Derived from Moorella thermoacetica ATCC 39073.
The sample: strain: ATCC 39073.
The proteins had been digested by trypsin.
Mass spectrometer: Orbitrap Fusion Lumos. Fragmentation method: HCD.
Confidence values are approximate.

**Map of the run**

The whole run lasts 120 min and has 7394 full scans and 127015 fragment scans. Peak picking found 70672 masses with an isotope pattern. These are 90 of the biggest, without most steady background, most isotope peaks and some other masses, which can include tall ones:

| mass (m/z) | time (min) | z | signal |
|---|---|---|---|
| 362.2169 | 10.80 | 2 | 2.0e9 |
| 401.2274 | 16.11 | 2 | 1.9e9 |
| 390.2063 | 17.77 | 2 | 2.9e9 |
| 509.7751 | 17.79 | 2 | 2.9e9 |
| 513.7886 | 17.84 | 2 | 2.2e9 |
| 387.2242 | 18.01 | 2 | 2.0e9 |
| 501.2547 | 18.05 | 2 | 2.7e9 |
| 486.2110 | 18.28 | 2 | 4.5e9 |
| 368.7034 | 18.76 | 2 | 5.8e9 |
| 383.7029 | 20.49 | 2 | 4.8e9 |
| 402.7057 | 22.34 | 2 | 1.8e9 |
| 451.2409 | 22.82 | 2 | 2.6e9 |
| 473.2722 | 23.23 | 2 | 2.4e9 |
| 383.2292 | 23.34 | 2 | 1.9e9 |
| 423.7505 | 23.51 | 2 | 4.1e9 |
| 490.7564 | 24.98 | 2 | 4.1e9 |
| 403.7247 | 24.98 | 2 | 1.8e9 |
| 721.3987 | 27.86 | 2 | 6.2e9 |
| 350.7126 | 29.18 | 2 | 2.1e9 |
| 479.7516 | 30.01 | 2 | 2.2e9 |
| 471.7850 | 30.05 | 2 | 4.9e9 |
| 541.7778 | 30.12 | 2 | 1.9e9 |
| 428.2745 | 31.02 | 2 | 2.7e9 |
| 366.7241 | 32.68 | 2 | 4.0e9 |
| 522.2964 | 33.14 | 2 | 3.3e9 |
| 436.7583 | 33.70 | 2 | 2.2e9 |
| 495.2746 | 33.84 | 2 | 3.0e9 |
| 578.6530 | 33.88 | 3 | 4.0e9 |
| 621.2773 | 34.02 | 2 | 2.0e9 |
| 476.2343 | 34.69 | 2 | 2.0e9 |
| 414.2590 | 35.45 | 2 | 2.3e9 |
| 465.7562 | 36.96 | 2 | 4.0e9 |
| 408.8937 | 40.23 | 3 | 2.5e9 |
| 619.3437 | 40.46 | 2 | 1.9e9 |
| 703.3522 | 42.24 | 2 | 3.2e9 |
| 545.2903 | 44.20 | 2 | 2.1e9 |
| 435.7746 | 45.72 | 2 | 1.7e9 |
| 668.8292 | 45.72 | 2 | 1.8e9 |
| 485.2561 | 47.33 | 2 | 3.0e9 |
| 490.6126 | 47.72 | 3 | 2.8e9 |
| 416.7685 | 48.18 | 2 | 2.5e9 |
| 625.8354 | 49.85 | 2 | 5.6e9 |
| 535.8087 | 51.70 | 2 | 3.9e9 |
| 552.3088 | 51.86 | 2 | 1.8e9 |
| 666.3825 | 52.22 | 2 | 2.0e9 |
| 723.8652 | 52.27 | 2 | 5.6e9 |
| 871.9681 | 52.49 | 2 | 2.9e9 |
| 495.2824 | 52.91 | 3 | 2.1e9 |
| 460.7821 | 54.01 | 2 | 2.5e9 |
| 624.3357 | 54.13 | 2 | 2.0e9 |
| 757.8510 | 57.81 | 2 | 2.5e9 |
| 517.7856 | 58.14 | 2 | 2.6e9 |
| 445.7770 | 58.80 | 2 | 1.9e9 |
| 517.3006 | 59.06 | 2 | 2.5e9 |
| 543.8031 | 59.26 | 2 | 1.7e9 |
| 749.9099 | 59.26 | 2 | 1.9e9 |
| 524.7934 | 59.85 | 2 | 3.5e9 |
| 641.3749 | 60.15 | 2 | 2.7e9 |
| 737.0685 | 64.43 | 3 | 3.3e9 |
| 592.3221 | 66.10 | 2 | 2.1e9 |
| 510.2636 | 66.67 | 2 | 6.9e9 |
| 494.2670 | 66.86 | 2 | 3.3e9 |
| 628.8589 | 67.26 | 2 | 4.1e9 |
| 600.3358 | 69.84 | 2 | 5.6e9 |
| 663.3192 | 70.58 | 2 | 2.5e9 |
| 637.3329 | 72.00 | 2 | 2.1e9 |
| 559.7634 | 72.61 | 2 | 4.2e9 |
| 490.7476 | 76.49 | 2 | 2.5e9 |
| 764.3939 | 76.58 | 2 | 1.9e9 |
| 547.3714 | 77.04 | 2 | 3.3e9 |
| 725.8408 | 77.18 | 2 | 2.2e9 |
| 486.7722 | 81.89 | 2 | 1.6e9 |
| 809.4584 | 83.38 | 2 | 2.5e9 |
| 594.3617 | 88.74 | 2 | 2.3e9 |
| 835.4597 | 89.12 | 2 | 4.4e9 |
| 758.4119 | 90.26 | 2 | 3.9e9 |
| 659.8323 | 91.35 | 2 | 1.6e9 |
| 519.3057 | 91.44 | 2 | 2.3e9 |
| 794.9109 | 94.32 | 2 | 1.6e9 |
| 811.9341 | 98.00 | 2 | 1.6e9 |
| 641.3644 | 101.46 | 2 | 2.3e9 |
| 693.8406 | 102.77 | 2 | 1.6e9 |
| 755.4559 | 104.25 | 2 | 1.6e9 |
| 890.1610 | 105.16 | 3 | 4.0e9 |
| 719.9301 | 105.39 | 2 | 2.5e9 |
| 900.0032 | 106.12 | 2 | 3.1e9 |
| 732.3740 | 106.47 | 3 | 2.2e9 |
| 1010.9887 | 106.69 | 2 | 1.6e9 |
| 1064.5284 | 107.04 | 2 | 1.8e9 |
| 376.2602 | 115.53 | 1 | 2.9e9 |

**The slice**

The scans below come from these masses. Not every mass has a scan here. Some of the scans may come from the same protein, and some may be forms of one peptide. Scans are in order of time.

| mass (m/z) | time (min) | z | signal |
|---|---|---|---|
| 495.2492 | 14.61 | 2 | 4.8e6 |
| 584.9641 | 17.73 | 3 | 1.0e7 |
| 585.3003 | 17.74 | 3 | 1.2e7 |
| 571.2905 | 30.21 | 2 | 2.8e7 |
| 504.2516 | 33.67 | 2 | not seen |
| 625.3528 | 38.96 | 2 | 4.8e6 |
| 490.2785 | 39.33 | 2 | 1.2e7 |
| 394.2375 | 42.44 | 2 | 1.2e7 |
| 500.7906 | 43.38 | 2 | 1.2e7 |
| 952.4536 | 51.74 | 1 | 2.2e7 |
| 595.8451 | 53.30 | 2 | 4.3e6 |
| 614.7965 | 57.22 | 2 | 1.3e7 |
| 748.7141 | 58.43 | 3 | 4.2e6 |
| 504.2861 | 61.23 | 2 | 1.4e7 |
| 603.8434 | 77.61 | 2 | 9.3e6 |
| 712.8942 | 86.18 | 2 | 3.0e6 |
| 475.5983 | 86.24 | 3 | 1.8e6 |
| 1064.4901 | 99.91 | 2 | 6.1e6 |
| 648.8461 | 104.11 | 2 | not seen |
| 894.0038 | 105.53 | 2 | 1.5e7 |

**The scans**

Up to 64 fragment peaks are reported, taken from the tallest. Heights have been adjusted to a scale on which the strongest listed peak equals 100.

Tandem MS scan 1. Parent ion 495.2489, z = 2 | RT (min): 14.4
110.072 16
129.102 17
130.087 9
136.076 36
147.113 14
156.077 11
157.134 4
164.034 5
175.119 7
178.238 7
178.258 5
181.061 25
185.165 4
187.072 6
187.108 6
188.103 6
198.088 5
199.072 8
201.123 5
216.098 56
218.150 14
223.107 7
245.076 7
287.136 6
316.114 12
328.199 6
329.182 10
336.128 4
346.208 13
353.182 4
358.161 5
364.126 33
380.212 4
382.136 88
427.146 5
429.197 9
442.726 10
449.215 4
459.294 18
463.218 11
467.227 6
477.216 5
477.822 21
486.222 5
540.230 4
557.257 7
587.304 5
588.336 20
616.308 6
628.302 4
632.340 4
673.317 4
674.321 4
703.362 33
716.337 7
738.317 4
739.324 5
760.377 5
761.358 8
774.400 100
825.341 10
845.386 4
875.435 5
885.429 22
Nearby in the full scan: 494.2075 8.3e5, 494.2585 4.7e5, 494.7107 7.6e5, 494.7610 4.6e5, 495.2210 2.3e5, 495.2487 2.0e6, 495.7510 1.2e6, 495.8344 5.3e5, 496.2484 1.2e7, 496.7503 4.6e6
Fragment ions: 147.113 -> y1 +K | 218.150 -> y2 +A | 346.208 -> y3 +Q | 459.294 -> y4 +L | 588.336 -> y5 +E | 703.362 -> y6 +D | 774.400 -> y7 +A | 216.098 -> b2 +SQ | 287.136 -> b3 +A | 129.102 -> y1-H2O | 130.087 -> y1-NH3 | 201.123 -> y2-NH3 | 328.199 -> y3-H2O | 329.182 -> y3-NH3 | 885.429 -> y8-NH3 | 442.726 -> y8-H2O²⁺ | 198.088 -> b2-H2O | 199.072 -> b2-NH3 | 188.103 -> a2 | 187.072 -> int(AD) | 245.076 -> int(DE) | 316.114 -> int(ADE) | 358.161 -> int(DEL) | 429.197 -> int(ADEL) | 486.222 -> int(DELQ)
Proposed sequence: SQADELQAK (99%)
Source protein: Periplasmic binding protein (Moth_1466, Q2RIG3)

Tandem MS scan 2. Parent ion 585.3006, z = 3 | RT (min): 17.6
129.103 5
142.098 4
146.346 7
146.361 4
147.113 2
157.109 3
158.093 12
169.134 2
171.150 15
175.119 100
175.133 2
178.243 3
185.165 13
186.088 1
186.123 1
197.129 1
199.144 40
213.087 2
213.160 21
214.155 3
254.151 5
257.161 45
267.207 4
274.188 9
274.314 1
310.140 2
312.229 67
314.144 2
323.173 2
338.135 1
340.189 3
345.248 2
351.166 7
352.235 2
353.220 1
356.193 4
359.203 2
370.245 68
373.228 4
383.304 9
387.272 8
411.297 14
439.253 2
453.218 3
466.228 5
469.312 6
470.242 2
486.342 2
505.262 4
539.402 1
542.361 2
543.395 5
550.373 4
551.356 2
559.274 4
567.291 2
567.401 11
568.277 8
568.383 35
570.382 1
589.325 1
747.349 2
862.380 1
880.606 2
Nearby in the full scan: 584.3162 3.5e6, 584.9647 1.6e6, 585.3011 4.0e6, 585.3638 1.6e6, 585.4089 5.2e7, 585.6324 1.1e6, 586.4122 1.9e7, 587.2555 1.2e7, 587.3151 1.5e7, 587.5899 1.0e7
Fragment ions: 147.113 -> y1 +K | 559.274 -> y5 | 747.349 -> y7 +ST | 862.380 -> y8 +D | 186.123 -> b2 +GK | 129.103 -> y1-H2O
Proposed sequence: GKPVIGQGGPDSTPDAEK via the M+1 peak (50%)
Source protein: Periplasmic binding protein (Moth_1466, Q2RIG3), if the peptide is right

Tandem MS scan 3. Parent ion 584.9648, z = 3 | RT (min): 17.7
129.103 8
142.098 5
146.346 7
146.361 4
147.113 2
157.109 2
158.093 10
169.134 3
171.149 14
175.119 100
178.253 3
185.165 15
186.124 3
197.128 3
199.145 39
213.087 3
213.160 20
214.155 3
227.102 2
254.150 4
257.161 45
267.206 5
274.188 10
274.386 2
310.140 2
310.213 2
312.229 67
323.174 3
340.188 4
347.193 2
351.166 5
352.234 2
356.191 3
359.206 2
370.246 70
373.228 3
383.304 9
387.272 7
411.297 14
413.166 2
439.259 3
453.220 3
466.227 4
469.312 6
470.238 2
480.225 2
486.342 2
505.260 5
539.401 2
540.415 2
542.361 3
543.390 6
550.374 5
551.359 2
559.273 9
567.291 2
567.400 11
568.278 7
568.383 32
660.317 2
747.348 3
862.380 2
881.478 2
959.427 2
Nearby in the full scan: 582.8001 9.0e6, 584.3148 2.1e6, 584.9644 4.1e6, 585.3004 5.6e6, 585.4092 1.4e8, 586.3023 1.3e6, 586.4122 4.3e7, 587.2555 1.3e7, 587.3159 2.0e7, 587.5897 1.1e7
Fragment ions: 147.113 -> y1 +K | 347.193 -> y3 +AE | 559.273 -> y5 +PD | 660.317 -> y6 +T | 747.348 -> y7 +S | 862.380 -> y8 +D | 959.427 -> y9 +P | 480.225 -> y9²⁺ | 186.124 -> b2 +GK | 129.103 -> y1-H2O
Proposed sequence: GKPVIGQGGPDSTPDAEK (90%)
Source protein: Periplasmic binding protein (Moth_1466, Q2RIG3)

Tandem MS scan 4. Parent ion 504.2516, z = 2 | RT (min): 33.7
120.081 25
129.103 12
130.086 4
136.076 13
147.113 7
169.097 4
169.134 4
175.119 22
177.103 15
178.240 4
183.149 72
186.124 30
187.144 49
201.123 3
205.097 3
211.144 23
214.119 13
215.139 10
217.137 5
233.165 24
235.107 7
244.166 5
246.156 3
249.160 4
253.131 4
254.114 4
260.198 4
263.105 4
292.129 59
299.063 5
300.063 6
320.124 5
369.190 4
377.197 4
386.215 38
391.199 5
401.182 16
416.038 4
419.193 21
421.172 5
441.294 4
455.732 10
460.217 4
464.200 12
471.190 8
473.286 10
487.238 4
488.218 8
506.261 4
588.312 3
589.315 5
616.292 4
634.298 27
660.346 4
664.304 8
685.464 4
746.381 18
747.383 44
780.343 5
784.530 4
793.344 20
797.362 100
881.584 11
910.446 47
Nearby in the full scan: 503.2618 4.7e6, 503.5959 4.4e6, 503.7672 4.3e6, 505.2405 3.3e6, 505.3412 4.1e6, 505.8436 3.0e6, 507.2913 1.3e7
Fragment ions: 175.119 -> y1 +R | 246.156 -> y2 +A | 377.197 -> y3 +M | 253.131 -> y4²⁺ +Q | 634.298 -> y5 +E | 797.362 -> y6 +Y | 910.446 -> y7 +L | 455.732 -> y7²⁺ | 211.144 -> b2 +PL | 616.292 -> y5-H2O | 183.149 -> a2 | 421.172 -> int(YEQ) | 136.076 -> immonium Y
Proposed sequence: PLYEQMAR (99%)
Source protein: Periplasmic binding protein (Moth_1466, Q2RIG3)

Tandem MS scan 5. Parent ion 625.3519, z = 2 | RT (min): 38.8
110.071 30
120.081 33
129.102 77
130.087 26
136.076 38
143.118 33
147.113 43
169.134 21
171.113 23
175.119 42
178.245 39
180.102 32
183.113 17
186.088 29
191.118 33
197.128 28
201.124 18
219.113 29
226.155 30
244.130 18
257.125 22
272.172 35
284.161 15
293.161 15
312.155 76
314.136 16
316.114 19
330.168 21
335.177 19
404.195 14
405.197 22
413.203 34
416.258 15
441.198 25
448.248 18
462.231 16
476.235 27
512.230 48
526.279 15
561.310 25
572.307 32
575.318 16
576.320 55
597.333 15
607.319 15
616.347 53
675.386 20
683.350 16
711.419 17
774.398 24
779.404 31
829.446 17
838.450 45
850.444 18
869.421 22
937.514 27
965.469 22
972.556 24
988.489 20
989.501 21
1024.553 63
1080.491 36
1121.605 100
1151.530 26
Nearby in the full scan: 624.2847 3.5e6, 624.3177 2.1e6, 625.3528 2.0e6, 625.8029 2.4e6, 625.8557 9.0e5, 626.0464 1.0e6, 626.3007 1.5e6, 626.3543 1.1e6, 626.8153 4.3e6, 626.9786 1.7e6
Fragment ions: 147.113 -> y1 +K | 335.177 -> y3 +GM | 576.320 -> y6 +GAL | 675.386 -> y7 +V | 838.450 -> y8 +Y | 937.514 -> y9 +V | 1024.553 -> y10 +S | 1121.605 -> y11 +P | 561.310 -> y11²⁺ | 226.155 -> b2 +KP | 575.318 -> b5 +SVY | 972.556 -> b10 | 129.102 -> y1-H2O | 130.087 -> y1-NH3 | 616.347 -> precursor-H2O²⁺ | 284.161 -> int(PSV) | 136.076 -> immonium Y
Proposed sequence: KPSVYVGALGMK (99%)
Source protein: Periplasmic binding protein (Moth_1466, Q2RIG3)

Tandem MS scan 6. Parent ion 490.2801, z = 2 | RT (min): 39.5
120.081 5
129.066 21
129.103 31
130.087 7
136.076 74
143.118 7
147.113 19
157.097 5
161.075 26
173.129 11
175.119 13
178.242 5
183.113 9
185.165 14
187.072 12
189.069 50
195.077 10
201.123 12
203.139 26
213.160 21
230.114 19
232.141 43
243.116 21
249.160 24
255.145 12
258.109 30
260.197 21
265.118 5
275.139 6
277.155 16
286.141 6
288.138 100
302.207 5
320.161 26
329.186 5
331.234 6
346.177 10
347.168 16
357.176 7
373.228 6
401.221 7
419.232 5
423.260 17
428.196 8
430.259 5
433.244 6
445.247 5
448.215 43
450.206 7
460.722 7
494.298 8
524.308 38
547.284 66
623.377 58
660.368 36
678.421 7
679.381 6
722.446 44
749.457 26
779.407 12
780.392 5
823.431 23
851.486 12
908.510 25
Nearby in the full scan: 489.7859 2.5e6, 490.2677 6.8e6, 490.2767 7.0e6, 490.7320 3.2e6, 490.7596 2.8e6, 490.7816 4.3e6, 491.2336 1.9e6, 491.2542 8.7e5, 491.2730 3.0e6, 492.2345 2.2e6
Fragment ions: 147.113 -> y1 +K | 260.197 -> y2 +L | 423.260 -> y3 +Y | 524.308 -> y4 +T | 623.377 -> y5 +V | 722.446 -> y6 +V | 851.486 -> y7 +E | 908.510 -> y8 +G | 129.066 -> b2 +AG | 258.109 -> b3 +E | 357.176 -> b4 +V | 129.103 -> y1-H2O | 130.087 -> y1-NH3 | 230.114 -> a3 | 286.141 -> int(GEV) | 136.076 -> immonium Y
Proposed sequence: AGEVVTYLK (90%)
Source protein: Periplasmic binding protein (Moth_1466, Q2RIG3)
Likely co-fragmented peptide: GVYLVTDGR, charge 2, m/z 490.26; its peaks: 157.097 -> b2 | 175.119 -> y1 | 232.141 -> y2 | 320.161 -> b3 | 347.168 -> y3 | 433.244 -> b4 | 448.215 -> y4 | 547.284 -> y5 | 660.368 -> y6 | 823.431 -> y7

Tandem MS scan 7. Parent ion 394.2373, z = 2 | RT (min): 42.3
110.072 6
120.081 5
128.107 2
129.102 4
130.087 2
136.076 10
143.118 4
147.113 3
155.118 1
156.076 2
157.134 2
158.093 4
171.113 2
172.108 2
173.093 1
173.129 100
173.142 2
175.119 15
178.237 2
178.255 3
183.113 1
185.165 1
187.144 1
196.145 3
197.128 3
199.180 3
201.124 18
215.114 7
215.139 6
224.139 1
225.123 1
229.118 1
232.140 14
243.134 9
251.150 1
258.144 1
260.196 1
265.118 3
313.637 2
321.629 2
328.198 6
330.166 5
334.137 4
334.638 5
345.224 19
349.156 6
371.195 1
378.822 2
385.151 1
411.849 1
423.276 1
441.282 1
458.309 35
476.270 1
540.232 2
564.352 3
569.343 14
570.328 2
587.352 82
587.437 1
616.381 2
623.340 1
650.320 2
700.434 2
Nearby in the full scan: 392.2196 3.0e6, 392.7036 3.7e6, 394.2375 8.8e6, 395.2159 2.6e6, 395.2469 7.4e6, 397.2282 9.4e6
Fragment ions: 175.119 -> y1 +R | 232.140 -> y2 +G | 345.224 -> y3 +I | 458.309 -> y4 +L | 587.352 -> y5 +E | 700.434 -> y6 +L | 201.124 -> b2 +SL | 330.166 -> b3 +E | 158.093 -> y1-NH3 | 215.114 -> y2-NH3 | 328.198 -> y3-NH3 | 441.282 -> y4-NH3 | 569.343 -> y5-H2O | 570.328 -> y5-NH3 | 183.113 -> b2-H2O | 173.129 -> a2 | 143.118 -> int(IG-CO) | 171.113 -> int(IG) | 215.139 -> int(LE-CO) | 225.123 -> int(LE-H2O) | 243.134 -> int(LE)
Proposed sequence: SLELIGR (99%)
Source protein: Periplasmic binding protein (Moth_1466, Q2RIG3)

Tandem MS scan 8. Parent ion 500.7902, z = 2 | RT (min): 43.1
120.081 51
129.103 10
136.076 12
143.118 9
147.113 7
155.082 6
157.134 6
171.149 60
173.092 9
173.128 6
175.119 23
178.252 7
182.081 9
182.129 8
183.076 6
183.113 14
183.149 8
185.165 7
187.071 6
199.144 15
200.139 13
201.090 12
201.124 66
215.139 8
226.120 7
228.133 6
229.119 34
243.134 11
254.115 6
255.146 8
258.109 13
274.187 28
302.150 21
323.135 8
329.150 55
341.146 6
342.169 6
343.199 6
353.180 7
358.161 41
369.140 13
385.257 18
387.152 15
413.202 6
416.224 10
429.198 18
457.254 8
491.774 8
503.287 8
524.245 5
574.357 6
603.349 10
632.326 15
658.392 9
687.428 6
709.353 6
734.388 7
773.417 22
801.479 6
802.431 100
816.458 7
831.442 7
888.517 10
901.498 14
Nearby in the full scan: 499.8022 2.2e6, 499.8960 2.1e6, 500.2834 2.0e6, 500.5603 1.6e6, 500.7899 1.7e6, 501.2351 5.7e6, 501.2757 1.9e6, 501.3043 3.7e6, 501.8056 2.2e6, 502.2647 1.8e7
Fragment ions: 147.113 -> y1 +K | 503.287 -> y4 +NLE | 632.326 -> y5 +E | 802.431 -> y7 +GI | 901.498 -> y8 +V | 199.144 -> b2 +VV | 129.103 -> y1-H2O | 171.149 -> a2
Proposed sequence: VVGIENLEK (99%)
Source protein: Periplasmic binding protein (Moth_1466, Q2RIG3)

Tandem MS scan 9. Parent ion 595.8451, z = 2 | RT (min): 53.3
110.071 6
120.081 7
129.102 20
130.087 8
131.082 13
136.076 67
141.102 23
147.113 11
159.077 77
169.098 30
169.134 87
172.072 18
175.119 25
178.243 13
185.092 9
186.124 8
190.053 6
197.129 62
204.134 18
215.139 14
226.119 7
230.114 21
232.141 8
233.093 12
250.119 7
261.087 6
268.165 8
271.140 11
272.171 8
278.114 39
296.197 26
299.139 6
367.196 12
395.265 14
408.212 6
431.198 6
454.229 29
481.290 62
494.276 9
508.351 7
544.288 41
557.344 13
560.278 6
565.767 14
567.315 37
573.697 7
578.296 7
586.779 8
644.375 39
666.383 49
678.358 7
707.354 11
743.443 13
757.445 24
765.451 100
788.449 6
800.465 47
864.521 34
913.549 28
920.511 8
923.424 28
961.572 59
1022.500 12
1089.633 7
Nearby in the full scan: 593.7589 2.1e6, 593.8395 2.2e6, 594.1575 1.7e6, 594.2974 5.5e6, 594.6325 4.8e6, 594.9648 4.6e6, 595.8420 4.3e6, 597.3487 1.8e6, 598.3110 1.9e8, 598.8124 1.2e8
Fragment ions: 147.113 -> y1 +K | 204.134 -> y2 +G | 367.196 -> y3 +Y | 454.229 -> y4 +S | 567.315 -> y5 +L | 666.383 -> y6 +V | 765.451 -> y7 +V | 864.521 -> y8 +V | 961.572 -> y9 +P | 481.290 -> y9²⁺ | 1089.633 -> y11 +GA | 159.077 -> b2 +TG | 230.114 -> b3 +A | 129.102 -> y1-H2O | 130.087 -> y1-NH3 | 186.124 -> y2-H2O | 131.082 -> a2 | 141.102 -> int(AP-CO) | 169.098 -> int(AP) | 169.134 -> int(PV-CO) | 197.129 -> int(PV) | 226.119 -> int(GAP) | 268.165 -> int(APV) | 296.197 -> int(PVV) | 395.265 -> int(PVVV) | 508.351 -> int(PVVVL) | 136.076 -> immonium Y
Proposed sequence: TGAPVVVLSYGK (99%)
Source protein: Periplasmic binding protein (Moth_1466, Q2RIG3)

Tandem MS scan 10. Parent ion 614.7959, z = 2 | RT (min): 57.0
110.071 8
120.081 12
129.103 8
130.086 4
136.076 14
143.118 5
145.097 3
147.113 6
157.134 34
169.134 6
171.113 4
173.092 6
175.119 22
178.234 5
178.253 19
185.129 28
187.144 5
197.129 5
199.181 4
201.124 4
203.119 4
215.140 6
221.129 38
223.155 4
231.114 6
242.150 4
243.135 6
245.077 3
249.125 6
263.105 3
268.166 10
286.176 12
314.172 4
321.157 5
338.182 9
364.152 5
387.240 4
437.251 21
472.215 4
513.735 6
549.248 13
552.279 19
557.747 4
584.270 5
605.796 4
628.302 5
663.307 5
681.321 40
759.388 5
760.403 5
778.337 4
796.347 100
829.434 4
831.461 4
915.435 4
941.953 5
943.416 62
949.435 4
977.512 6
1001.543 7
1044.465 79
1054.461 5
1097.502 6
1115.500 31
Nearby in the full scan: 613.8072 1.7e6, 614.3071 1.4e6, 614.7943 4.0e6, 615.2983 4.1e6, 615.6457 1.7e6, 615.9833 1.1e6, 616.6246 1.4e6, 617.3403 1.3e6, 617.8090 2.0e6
Fragment ions: 175.119 -> y1 +R | 338.182 -> y2 +Y | 437.251 -> y3 +V | 552.279 -> y4 +D | 681.321 -> y5 +E | 796.347 -> y6 +D | 943.416 -> y7 +F | 472.215 -> y7²⁺ | 1044.465 -> y8 +T | 1115.500 -> y9 +A | 185.129 -> b2 +LA | 286.176 -> b3 +T | 321.157 -> y2-NH3 | 663.307 -> y5-H2O | 778.337 -> y6-H2O | 513.735 -> y8-H2O²⁺ | 549.248 -> y9-H2O²⁺ | 268.166 -> b3-H2O | 157.134 -> a2 | 605.796 -> precursor-H2O²⁺ | 145.097 -> int(AT-CO) | 173.092 -> int(AT) | 221.129 -> int(TF-CO) | 231.114 -> int(TF-H2O) | 245.077 -> int(DE) | 249.125 -> int(TF) | 263.105 -> int(FD) | 364.152 -> int(TFD) | 120.081 -> immonium F | 136.076 -> immonium Y
Proposed sequence: LATFDEDVYR (99%)
Source protein: Periplasmic binding protein (Moth_1466, Q2RIG3)

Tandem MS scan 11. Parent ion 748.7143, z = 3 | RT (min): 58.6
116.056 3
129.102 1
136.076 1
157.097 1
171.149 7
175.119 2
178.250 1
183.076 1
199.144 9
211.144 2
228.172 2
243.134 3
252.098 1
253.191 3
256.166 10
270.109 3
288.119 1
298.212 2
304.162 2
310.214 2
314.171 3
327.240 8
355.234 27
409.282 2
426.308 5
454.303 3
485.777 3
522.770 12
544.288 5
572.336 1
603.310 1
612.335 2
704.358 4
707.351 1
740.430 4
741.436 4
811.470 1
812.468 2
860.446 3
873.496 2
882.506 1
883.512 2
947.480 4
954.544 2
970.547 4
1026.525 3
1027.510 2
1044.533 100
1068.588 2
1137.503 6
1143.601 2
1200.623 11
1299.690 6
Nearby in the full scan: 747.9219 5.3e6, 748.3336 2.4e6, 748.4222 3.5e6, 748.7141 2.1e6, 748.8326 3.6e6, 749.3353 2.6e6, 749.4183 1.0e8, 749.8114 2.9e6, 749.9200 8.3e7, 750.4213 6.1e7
Fragment ions: 175.119 -> y1 +R | 873.496 -> y8 | 970.547 -> y9 +P | 485.777 -> y9²⁺ | 612.335 -> y6-NH3 | 136.076 -> immonium Y
Proposed sequence: GTHGIESTQAQYPPFVAVNAR via the M+1 peak (55%)
Source protein: Periplasmic binding protein (Moth_1466, Q2RIG3), if the peptide is right

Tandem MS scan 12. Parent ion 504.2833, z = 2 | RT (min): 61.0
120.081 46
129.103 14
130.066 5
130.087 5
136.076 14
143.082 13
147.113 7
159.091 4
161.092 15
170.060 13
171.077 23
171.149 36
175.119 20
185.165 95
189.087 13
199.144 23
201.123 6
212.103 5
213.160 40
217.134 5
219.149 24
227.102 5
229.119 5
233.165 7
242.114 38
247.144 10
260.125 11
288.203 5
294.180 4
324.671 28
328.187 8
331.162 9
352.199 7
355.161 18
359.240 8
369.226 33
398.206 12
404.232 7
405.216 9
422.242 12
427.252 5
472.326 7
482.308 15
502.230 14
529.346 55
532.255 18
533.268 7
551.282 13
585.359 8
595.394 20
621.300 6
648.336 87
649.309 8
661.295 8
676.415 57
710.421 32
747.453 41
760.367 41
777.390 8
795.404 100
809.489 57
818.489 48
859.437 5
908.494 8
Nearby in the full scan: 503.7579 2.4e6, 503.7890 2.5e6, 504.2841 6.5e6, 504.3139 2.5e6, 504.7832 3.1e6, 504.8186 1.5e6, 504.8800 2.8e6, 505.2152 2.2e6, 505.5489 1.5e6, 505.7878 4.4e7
Fragment ions: 147.113 -> y1 +K | 294.180 -> y2 +F | 422.242 -> y3 +Q | 551.282 -> y4 +E | 648.336 -> y5 +P | 324.671 -> y5²⁺ | 795.404 -> y6 +F | 398.206 -> y6²⁺ | 908.494 -> y7 +I | 213.160 -> b2 +VI | 129.103 -> y1-H2O | 130.087 -> y1-NH3 | 404.232 -> y3-H2O | 405.216 -> y3-NH3 | 533.268 -> y4-H2O | 777.390 -> y6-H2O | 185.165 -> a2 | 355.161 -> int(PEQ) | 502.230 -> int(FPEQ) | 120.081 -> immonium F
Proposed sequence: VIFPEQFK (99%)
Source protein: Periplasmic binding protein (Moth_1466, Q2RIG3)
Likely co-fragmented peptide: STAAFGLALR, charge 2, m/z 503.79; its peaks: 175.119 -> y1 | 189.087 -> b2 | 260.125 -> b3 | 288.203 -> y2 | 331.162 -> b4 | 359.240 -> y3 | 472.326 -> y4 | 529.346 -> y5 | 676.415 -> y6 | 747.453 -> y7 | 818.489 -> y8

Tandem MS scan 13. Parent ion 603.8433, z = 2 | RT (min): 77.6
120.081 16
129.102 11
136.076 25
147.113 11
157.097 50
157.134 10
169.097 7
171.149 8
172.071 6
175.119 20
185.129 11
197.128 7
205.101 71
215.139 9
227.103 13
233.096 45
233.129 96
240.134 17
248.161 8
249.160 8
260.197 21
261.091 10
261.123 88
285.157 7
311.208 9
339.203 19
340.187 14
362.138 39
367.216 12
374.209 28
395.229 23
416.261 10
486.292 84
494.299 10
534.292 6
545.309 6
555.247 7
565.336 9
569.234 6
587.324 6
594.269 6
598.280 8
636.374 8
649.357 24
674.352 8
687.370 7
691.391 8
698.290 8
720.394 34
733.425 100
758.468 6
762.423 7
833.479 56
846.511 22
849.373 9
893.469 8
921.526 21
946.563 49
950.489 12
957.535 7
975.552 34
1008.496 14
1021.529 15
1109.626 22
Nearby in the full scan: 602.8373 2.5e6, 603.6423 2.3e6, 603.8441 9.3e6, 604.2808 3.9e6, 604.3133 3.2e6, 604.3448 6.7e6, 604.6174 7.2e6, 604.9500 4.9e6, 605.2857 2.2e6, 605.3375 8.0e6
Fragment ions: 147.113 -> y1 +K | 260.197 -> y2 +L | 486.292 -> y4 +PE | 649.357 -> y5 +Y | 720.394 -> y6 +A | 833.479 -> y7 +L | 946.563 -> y8 +I | 1109.626 -> y9 +Y | 261.123 -> b2 +PY | 374.209 -> b3 +I | 129.102 -> y1-H2O | 233.129 -> a2 | 340.187 -> int(PEL) | 136.076 -> immonium Y
Proposed sequence: PYILAYPELK (99%)
Source protein: Periplasmic binding protein (Moth_1466, Q2RIG3)

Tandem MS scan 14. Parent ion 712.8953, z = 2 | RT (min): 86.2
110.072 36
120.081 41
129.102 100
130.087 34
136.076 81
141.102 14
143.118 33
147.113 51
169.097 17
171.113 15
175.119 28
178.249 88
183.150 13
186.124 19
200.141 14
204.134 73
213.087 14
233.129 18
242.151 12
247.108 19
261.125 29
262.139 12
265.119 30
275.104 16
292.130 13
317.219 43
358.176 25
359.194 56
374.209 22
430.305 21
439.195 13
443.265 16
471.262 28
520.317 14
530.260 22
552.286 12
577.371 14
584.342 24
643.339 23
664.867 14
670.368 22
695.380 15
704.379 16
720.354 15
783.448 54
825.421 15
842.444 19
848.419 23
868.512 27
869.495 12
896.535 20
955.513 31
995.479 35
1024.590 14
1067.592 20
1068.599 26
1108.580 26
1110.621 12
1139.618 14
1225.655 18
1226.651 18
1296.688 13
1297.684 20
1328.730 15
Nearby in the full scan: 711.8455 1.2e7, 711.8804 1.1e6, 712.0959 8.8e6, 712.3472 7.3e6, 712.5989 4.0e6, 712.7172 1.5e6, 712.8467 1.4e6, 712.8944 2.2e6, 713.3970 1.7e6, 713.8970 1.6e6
Fragment ions: 147.113 -> y1 +K | 204.134 -> y2 +G | 317.219 -> y3 +L | 430.305 -> y4 +L | 577.371 -> y5 +F | 1110.621 -> y9 | 1225.655 -> y10 +D | 1296.688 -> y11 +A | 200.141 -> b2 +KA | 720.354 -> b6 | 848.419 -> b7 +Q | 995.479 -> b8 +F | 1108.580 -> b9 +L | 129.102 -> y1-H2O | 130.087 -> y1-NH3 | 186.124 -> y2-H2O | 704.379 -> precursor-NH3²⁺ | 439.195 -> int(YQF) | 552.286 -> int(IYQF) | 120.081 -> immonium F | 136.076 -> immonium Y | 1226.651 -> y10 M+1 | 1297.684 -> y11 M+1
Proposed sequence: KADEIYQFLLGK (99%)
Source protein: Periplasmic binding protein (Moth_1466, Q2RIG3)

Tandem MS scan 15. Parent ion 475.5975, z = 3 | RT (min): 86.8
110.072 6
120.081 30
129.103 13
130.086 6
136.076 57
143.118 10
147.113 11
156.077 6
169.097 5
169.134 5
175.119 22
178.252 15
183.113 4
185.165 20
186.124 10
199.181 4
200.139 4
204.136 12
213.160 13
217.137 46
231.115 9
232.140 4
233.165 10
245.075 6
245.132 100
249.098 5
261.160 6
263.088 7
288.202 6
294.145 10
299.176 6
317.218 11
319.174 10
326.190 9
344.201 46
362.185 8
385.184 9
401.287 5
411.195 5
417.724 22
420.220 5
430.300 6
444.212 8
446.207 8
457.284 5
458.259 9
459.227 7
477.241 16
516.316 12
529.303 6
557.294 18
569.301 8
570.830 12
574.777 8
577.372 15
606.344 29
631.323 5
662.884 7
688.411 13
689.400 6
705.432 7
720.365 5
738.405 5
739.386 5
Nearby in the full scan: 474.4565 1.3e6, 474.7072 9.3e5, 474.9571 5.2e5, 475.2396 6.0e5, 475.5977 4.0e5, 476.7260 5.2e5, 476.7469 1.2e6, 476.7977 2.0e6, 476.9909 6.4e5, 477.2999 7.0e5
Same neutral mass as scan 14, in a different charge state. The peaks in common include scan 14's b2, b6, y1, y2, y3, y4 and y5.
Fragment ions: 147.113 -> y1 +K | 204.136 -> y2 +G | 317.218 -> y3 +L | 430.300 -> y4 +L | 577.372 -> y5 +F | 705.432 -> y6 +Q | 200.139 -> b2 +KA | 444.212 -> b4 +DE | 557.294 -> b5 +I | 720.365 -> b6 +Y | 129.103 -> y1-H2O | 130.086 -> y1-NH3 | 186.124 -> y2-H2O | 688.411 -> y6-NH3 | 183.113 -> b2-NH3 | 631.323 -> b11-NH3²⁺ | 529.303 -> a5 | 120.081 -> immonium F | 136.076 -> immonium Y
Proposed sequence: KADEIYQFLLGK (99%)
Source protein: Periplasmic binding protein (Moth_1466, Q2RIG3)

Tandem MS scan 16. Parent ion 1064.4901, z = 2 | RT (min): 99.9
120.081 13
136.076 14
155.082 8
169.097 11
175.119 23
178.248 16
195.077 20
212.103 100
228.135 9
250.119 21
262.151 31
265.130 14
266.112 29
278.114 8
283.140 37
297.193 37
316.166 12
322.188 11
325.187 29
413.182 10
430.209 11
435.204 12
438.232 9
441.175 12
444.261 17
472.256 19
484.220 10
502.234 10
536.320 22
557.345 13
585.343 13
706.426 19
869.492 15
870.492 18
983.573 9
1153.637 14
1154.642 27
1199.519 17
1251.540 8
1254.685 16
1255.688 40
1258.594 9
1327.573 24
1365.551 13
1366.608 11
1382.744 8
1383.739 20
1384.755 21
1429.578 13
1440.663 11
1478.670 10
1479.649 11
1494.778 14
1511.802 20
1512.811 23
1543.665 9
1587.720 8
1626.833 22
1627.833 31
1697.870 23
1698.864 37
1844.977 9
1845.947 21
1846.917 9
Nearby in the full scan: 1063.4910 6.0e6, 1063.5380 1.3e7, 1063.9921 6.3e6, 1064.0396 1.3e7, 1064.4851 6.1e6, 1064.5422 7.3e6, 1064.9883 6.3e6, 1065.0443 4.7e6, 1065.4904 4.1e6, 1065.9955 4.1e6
Fragment ions: 438.232 -> y4 | 1258.594 -> y12 | 278.114 -> b2 +NY | 441.175 -> b3 +Y | 250.119 -> a2 | 413.182 -> a3 | 136.076 -> immonium Y
Proposed sequence: NYYTTNIDTALADAYYAGK (45%)
Source protein: Periplasmic binding protein (Moth_1466, Q2RIG3), if the peptide is right

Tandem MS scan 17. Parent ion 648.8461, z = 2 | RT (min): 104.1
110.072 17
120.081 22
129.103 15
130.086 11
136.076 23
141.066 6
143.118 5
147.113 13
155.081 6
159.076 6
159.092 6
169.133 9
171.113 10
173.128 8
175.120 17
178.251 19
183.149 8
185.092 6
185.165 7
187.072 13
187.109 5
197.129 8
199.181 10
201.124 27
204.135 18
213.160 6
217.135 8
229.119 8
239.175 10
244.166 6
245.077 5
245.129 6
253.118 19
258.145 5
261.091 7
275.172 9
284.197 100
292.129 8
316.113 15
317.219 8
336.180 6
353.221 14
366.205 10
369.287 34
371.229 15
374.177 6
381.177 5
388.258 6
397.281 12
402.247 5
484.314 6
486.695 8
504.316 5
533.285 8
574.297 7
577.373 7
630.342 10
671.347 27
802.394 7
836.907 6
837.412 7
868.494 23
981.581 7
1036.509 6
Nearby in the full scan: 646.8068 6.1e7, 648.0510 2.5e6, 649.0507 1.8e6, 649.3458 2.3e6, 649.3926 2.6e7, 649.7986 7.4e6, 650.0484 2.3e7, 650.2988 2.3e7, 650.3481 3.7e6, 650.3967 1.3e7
Relative to scan 15, the neutral mass is about 128.09 Da lighter. Shared peaks include scan 15's y1, y2, y3 and y5. Moved by the same mass: that scan's b4 to 316.113 (b3 here).
Fragment ions: 147.113 -> y1 +K | 204.135 -> y2 +G | 317.219 -> y3 +L | 577.373 -> y5 +FL | 353.221 -> y6²⁺ +Q | 868.494 -> y7 +Y | 981.581 -> y8 +I | 187.072 -> b2 +AD | 316.113 -> b3 +E | 129.103 -> y1-H2O | 130.086 -> y1-NH3 | 187.109 -> y2-NH3 | 159.076 -> a2 | 284.197 -> int(LLG) | 120.081 -> immonium F | 136.076 -> immonium Y
Proposed sequence: ADEIYQFLLGK (99%)
Source protein: Periplasmic binding protein (Moth_1466, Q2RIG3)

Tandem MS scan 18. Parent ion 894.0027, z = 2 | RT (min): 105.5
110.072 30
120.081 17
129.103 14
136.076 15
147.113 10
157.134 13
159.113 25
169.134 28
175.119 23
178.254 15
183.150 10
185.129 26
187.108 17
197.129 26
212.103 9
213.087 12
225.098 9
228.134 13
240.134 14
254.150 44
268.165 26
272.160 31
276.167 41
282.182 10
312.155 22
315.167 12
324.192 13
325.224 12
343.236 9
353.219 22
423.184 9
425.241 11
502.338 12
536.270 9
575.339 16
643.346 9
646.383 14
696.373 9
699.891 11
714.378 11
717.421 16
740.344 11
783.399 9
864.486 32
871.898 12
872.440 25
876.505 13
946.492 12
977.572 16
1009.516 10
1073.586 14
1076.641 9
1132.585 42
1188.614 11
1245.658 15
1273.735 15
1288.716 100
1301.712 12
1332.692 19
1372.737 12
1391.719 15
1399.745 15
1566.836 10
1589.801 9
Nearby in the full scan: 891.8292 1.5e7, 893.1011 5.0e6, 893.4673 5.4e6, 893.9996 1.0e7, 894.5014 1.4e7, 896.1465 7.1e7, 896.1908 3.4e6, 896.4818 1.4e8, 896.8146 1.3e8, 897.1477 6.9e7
Fragment ions: 147.113 -> y1 +K | 575.339 -> y5 | 646.383 -> y6 +A | 717.421 -> y7 +A | 864.486 -> y8 +F | 977.572 -> y9 +I | 1076.641 -> y10 +V | 1288.716 -> y12 +PD | 185.129 -> b2 +LA | 272.160 -> b3 +S | 129.103 -> y1-H2O | 1399.745 -> y13-NH3 | 699.891 -> y13-H2O²⁺ | 254.150 -> b3-H2O | 353.219 -> b4-H2O | 157.134 -> a2 | 312.155 -> int(PDV) | 315.167 -> int(SVQ) | 425.241 -> int(PDVI) | 643.346 -> int(PDVIFA) | 120.081 -> immonium F
Proposed sequence: LASVQPDVIFAASLLDK (99%)
Source protein: Periplasmic binding protein (Moth_1466, Q2RIG3)

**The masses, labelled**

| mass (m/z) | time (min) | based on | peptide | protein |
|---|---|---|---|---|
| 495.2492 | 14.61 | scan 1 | SQADELQAK | Periplasmic binding protein (Q2RIG3) |
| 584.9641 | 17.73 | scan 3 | GKPVIGQGGPDSTPDAEK | Periplasmic binding protein (Q2RIG3) |
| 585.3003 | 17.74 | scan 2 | GKPVIGQGGPDSTPDAEK via the M+1 peak (only a guess) | Periplasmic binding protein (Q2RIG3), if the peptide is right |
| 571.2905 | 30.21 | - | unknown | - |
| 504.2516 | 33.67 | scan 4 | PLYEQMAR | Periplasmic binding protein (Q2RIG3) |
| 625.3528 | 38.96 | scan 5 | KPSVYVGALGMK | Periplasmic binding protein (Q2RIG3) |
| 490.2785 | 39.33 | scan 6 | AGEVVTYLK | Periplasmic binding protein (Q2RIG3) |
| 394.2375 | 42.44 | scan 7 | SLELIGR | Periplasmic binding protein (Q2RIG3) |
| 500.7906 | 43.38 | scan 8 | VVGIENLEK | Periplasmic binding protein (Q2RIG3) |
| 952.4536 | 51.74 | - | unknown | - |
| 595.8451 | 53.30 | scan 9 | TGAPVVVLSYGK | Periplasmic binding protein (Q2RIG3) |
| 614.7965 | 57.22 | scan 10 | LATFDEDVYR | Periplasmic binding protein (Q2RIG3) |
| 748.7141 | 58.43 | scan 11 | GTHGIESTQAQYPPFVAVNAR via the M+1 peak (uncertain) | Periplasmic binding protein (Q2RIG3), if the peptide is right |
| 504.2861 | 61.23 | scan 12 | VIFPEQFK | Periplasmic binding protein (Q2RIG3) |
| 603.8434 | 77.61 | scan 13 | PYILAYPELK | Periplasmic binding protein (Q2RIG3) |
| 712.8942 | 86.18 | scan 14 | KADEIYQFLLGK | Periplasmic binding protein (Q2RIG3) |
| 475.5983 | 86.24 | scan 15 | KADEIYQFLLGK | Periplasmic binding protein (Q2RIG3) |
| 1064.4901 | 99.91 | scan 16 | NYYTTNIDTALADAYYAGK (only a guess) | Periplasmic binding protein (Q2RIG3), if the peptide is right |
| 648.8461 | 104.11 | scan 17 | ADEIYQFLLGK | Periplasmic binding protein (Q2RIG3) |
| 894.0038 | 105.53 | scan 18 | LASVQPDVIFAASLLDK | Periplasmic binding protein (Q2RIG3) |

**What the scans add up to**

- Scans 1, 3, 4, 5, 6, 7, 8, 9, 10, 12, 13, 14, 15, 17 and 18: 14 peptides of Periplasmic binding protein (Moth_1466, Q2RIG3). These scans cover residues 74-82, 89-171, 179-187, 205-216, 322-329 and 336-355 of its 369 residues. Scans 2, 11 and 16 may belong here too.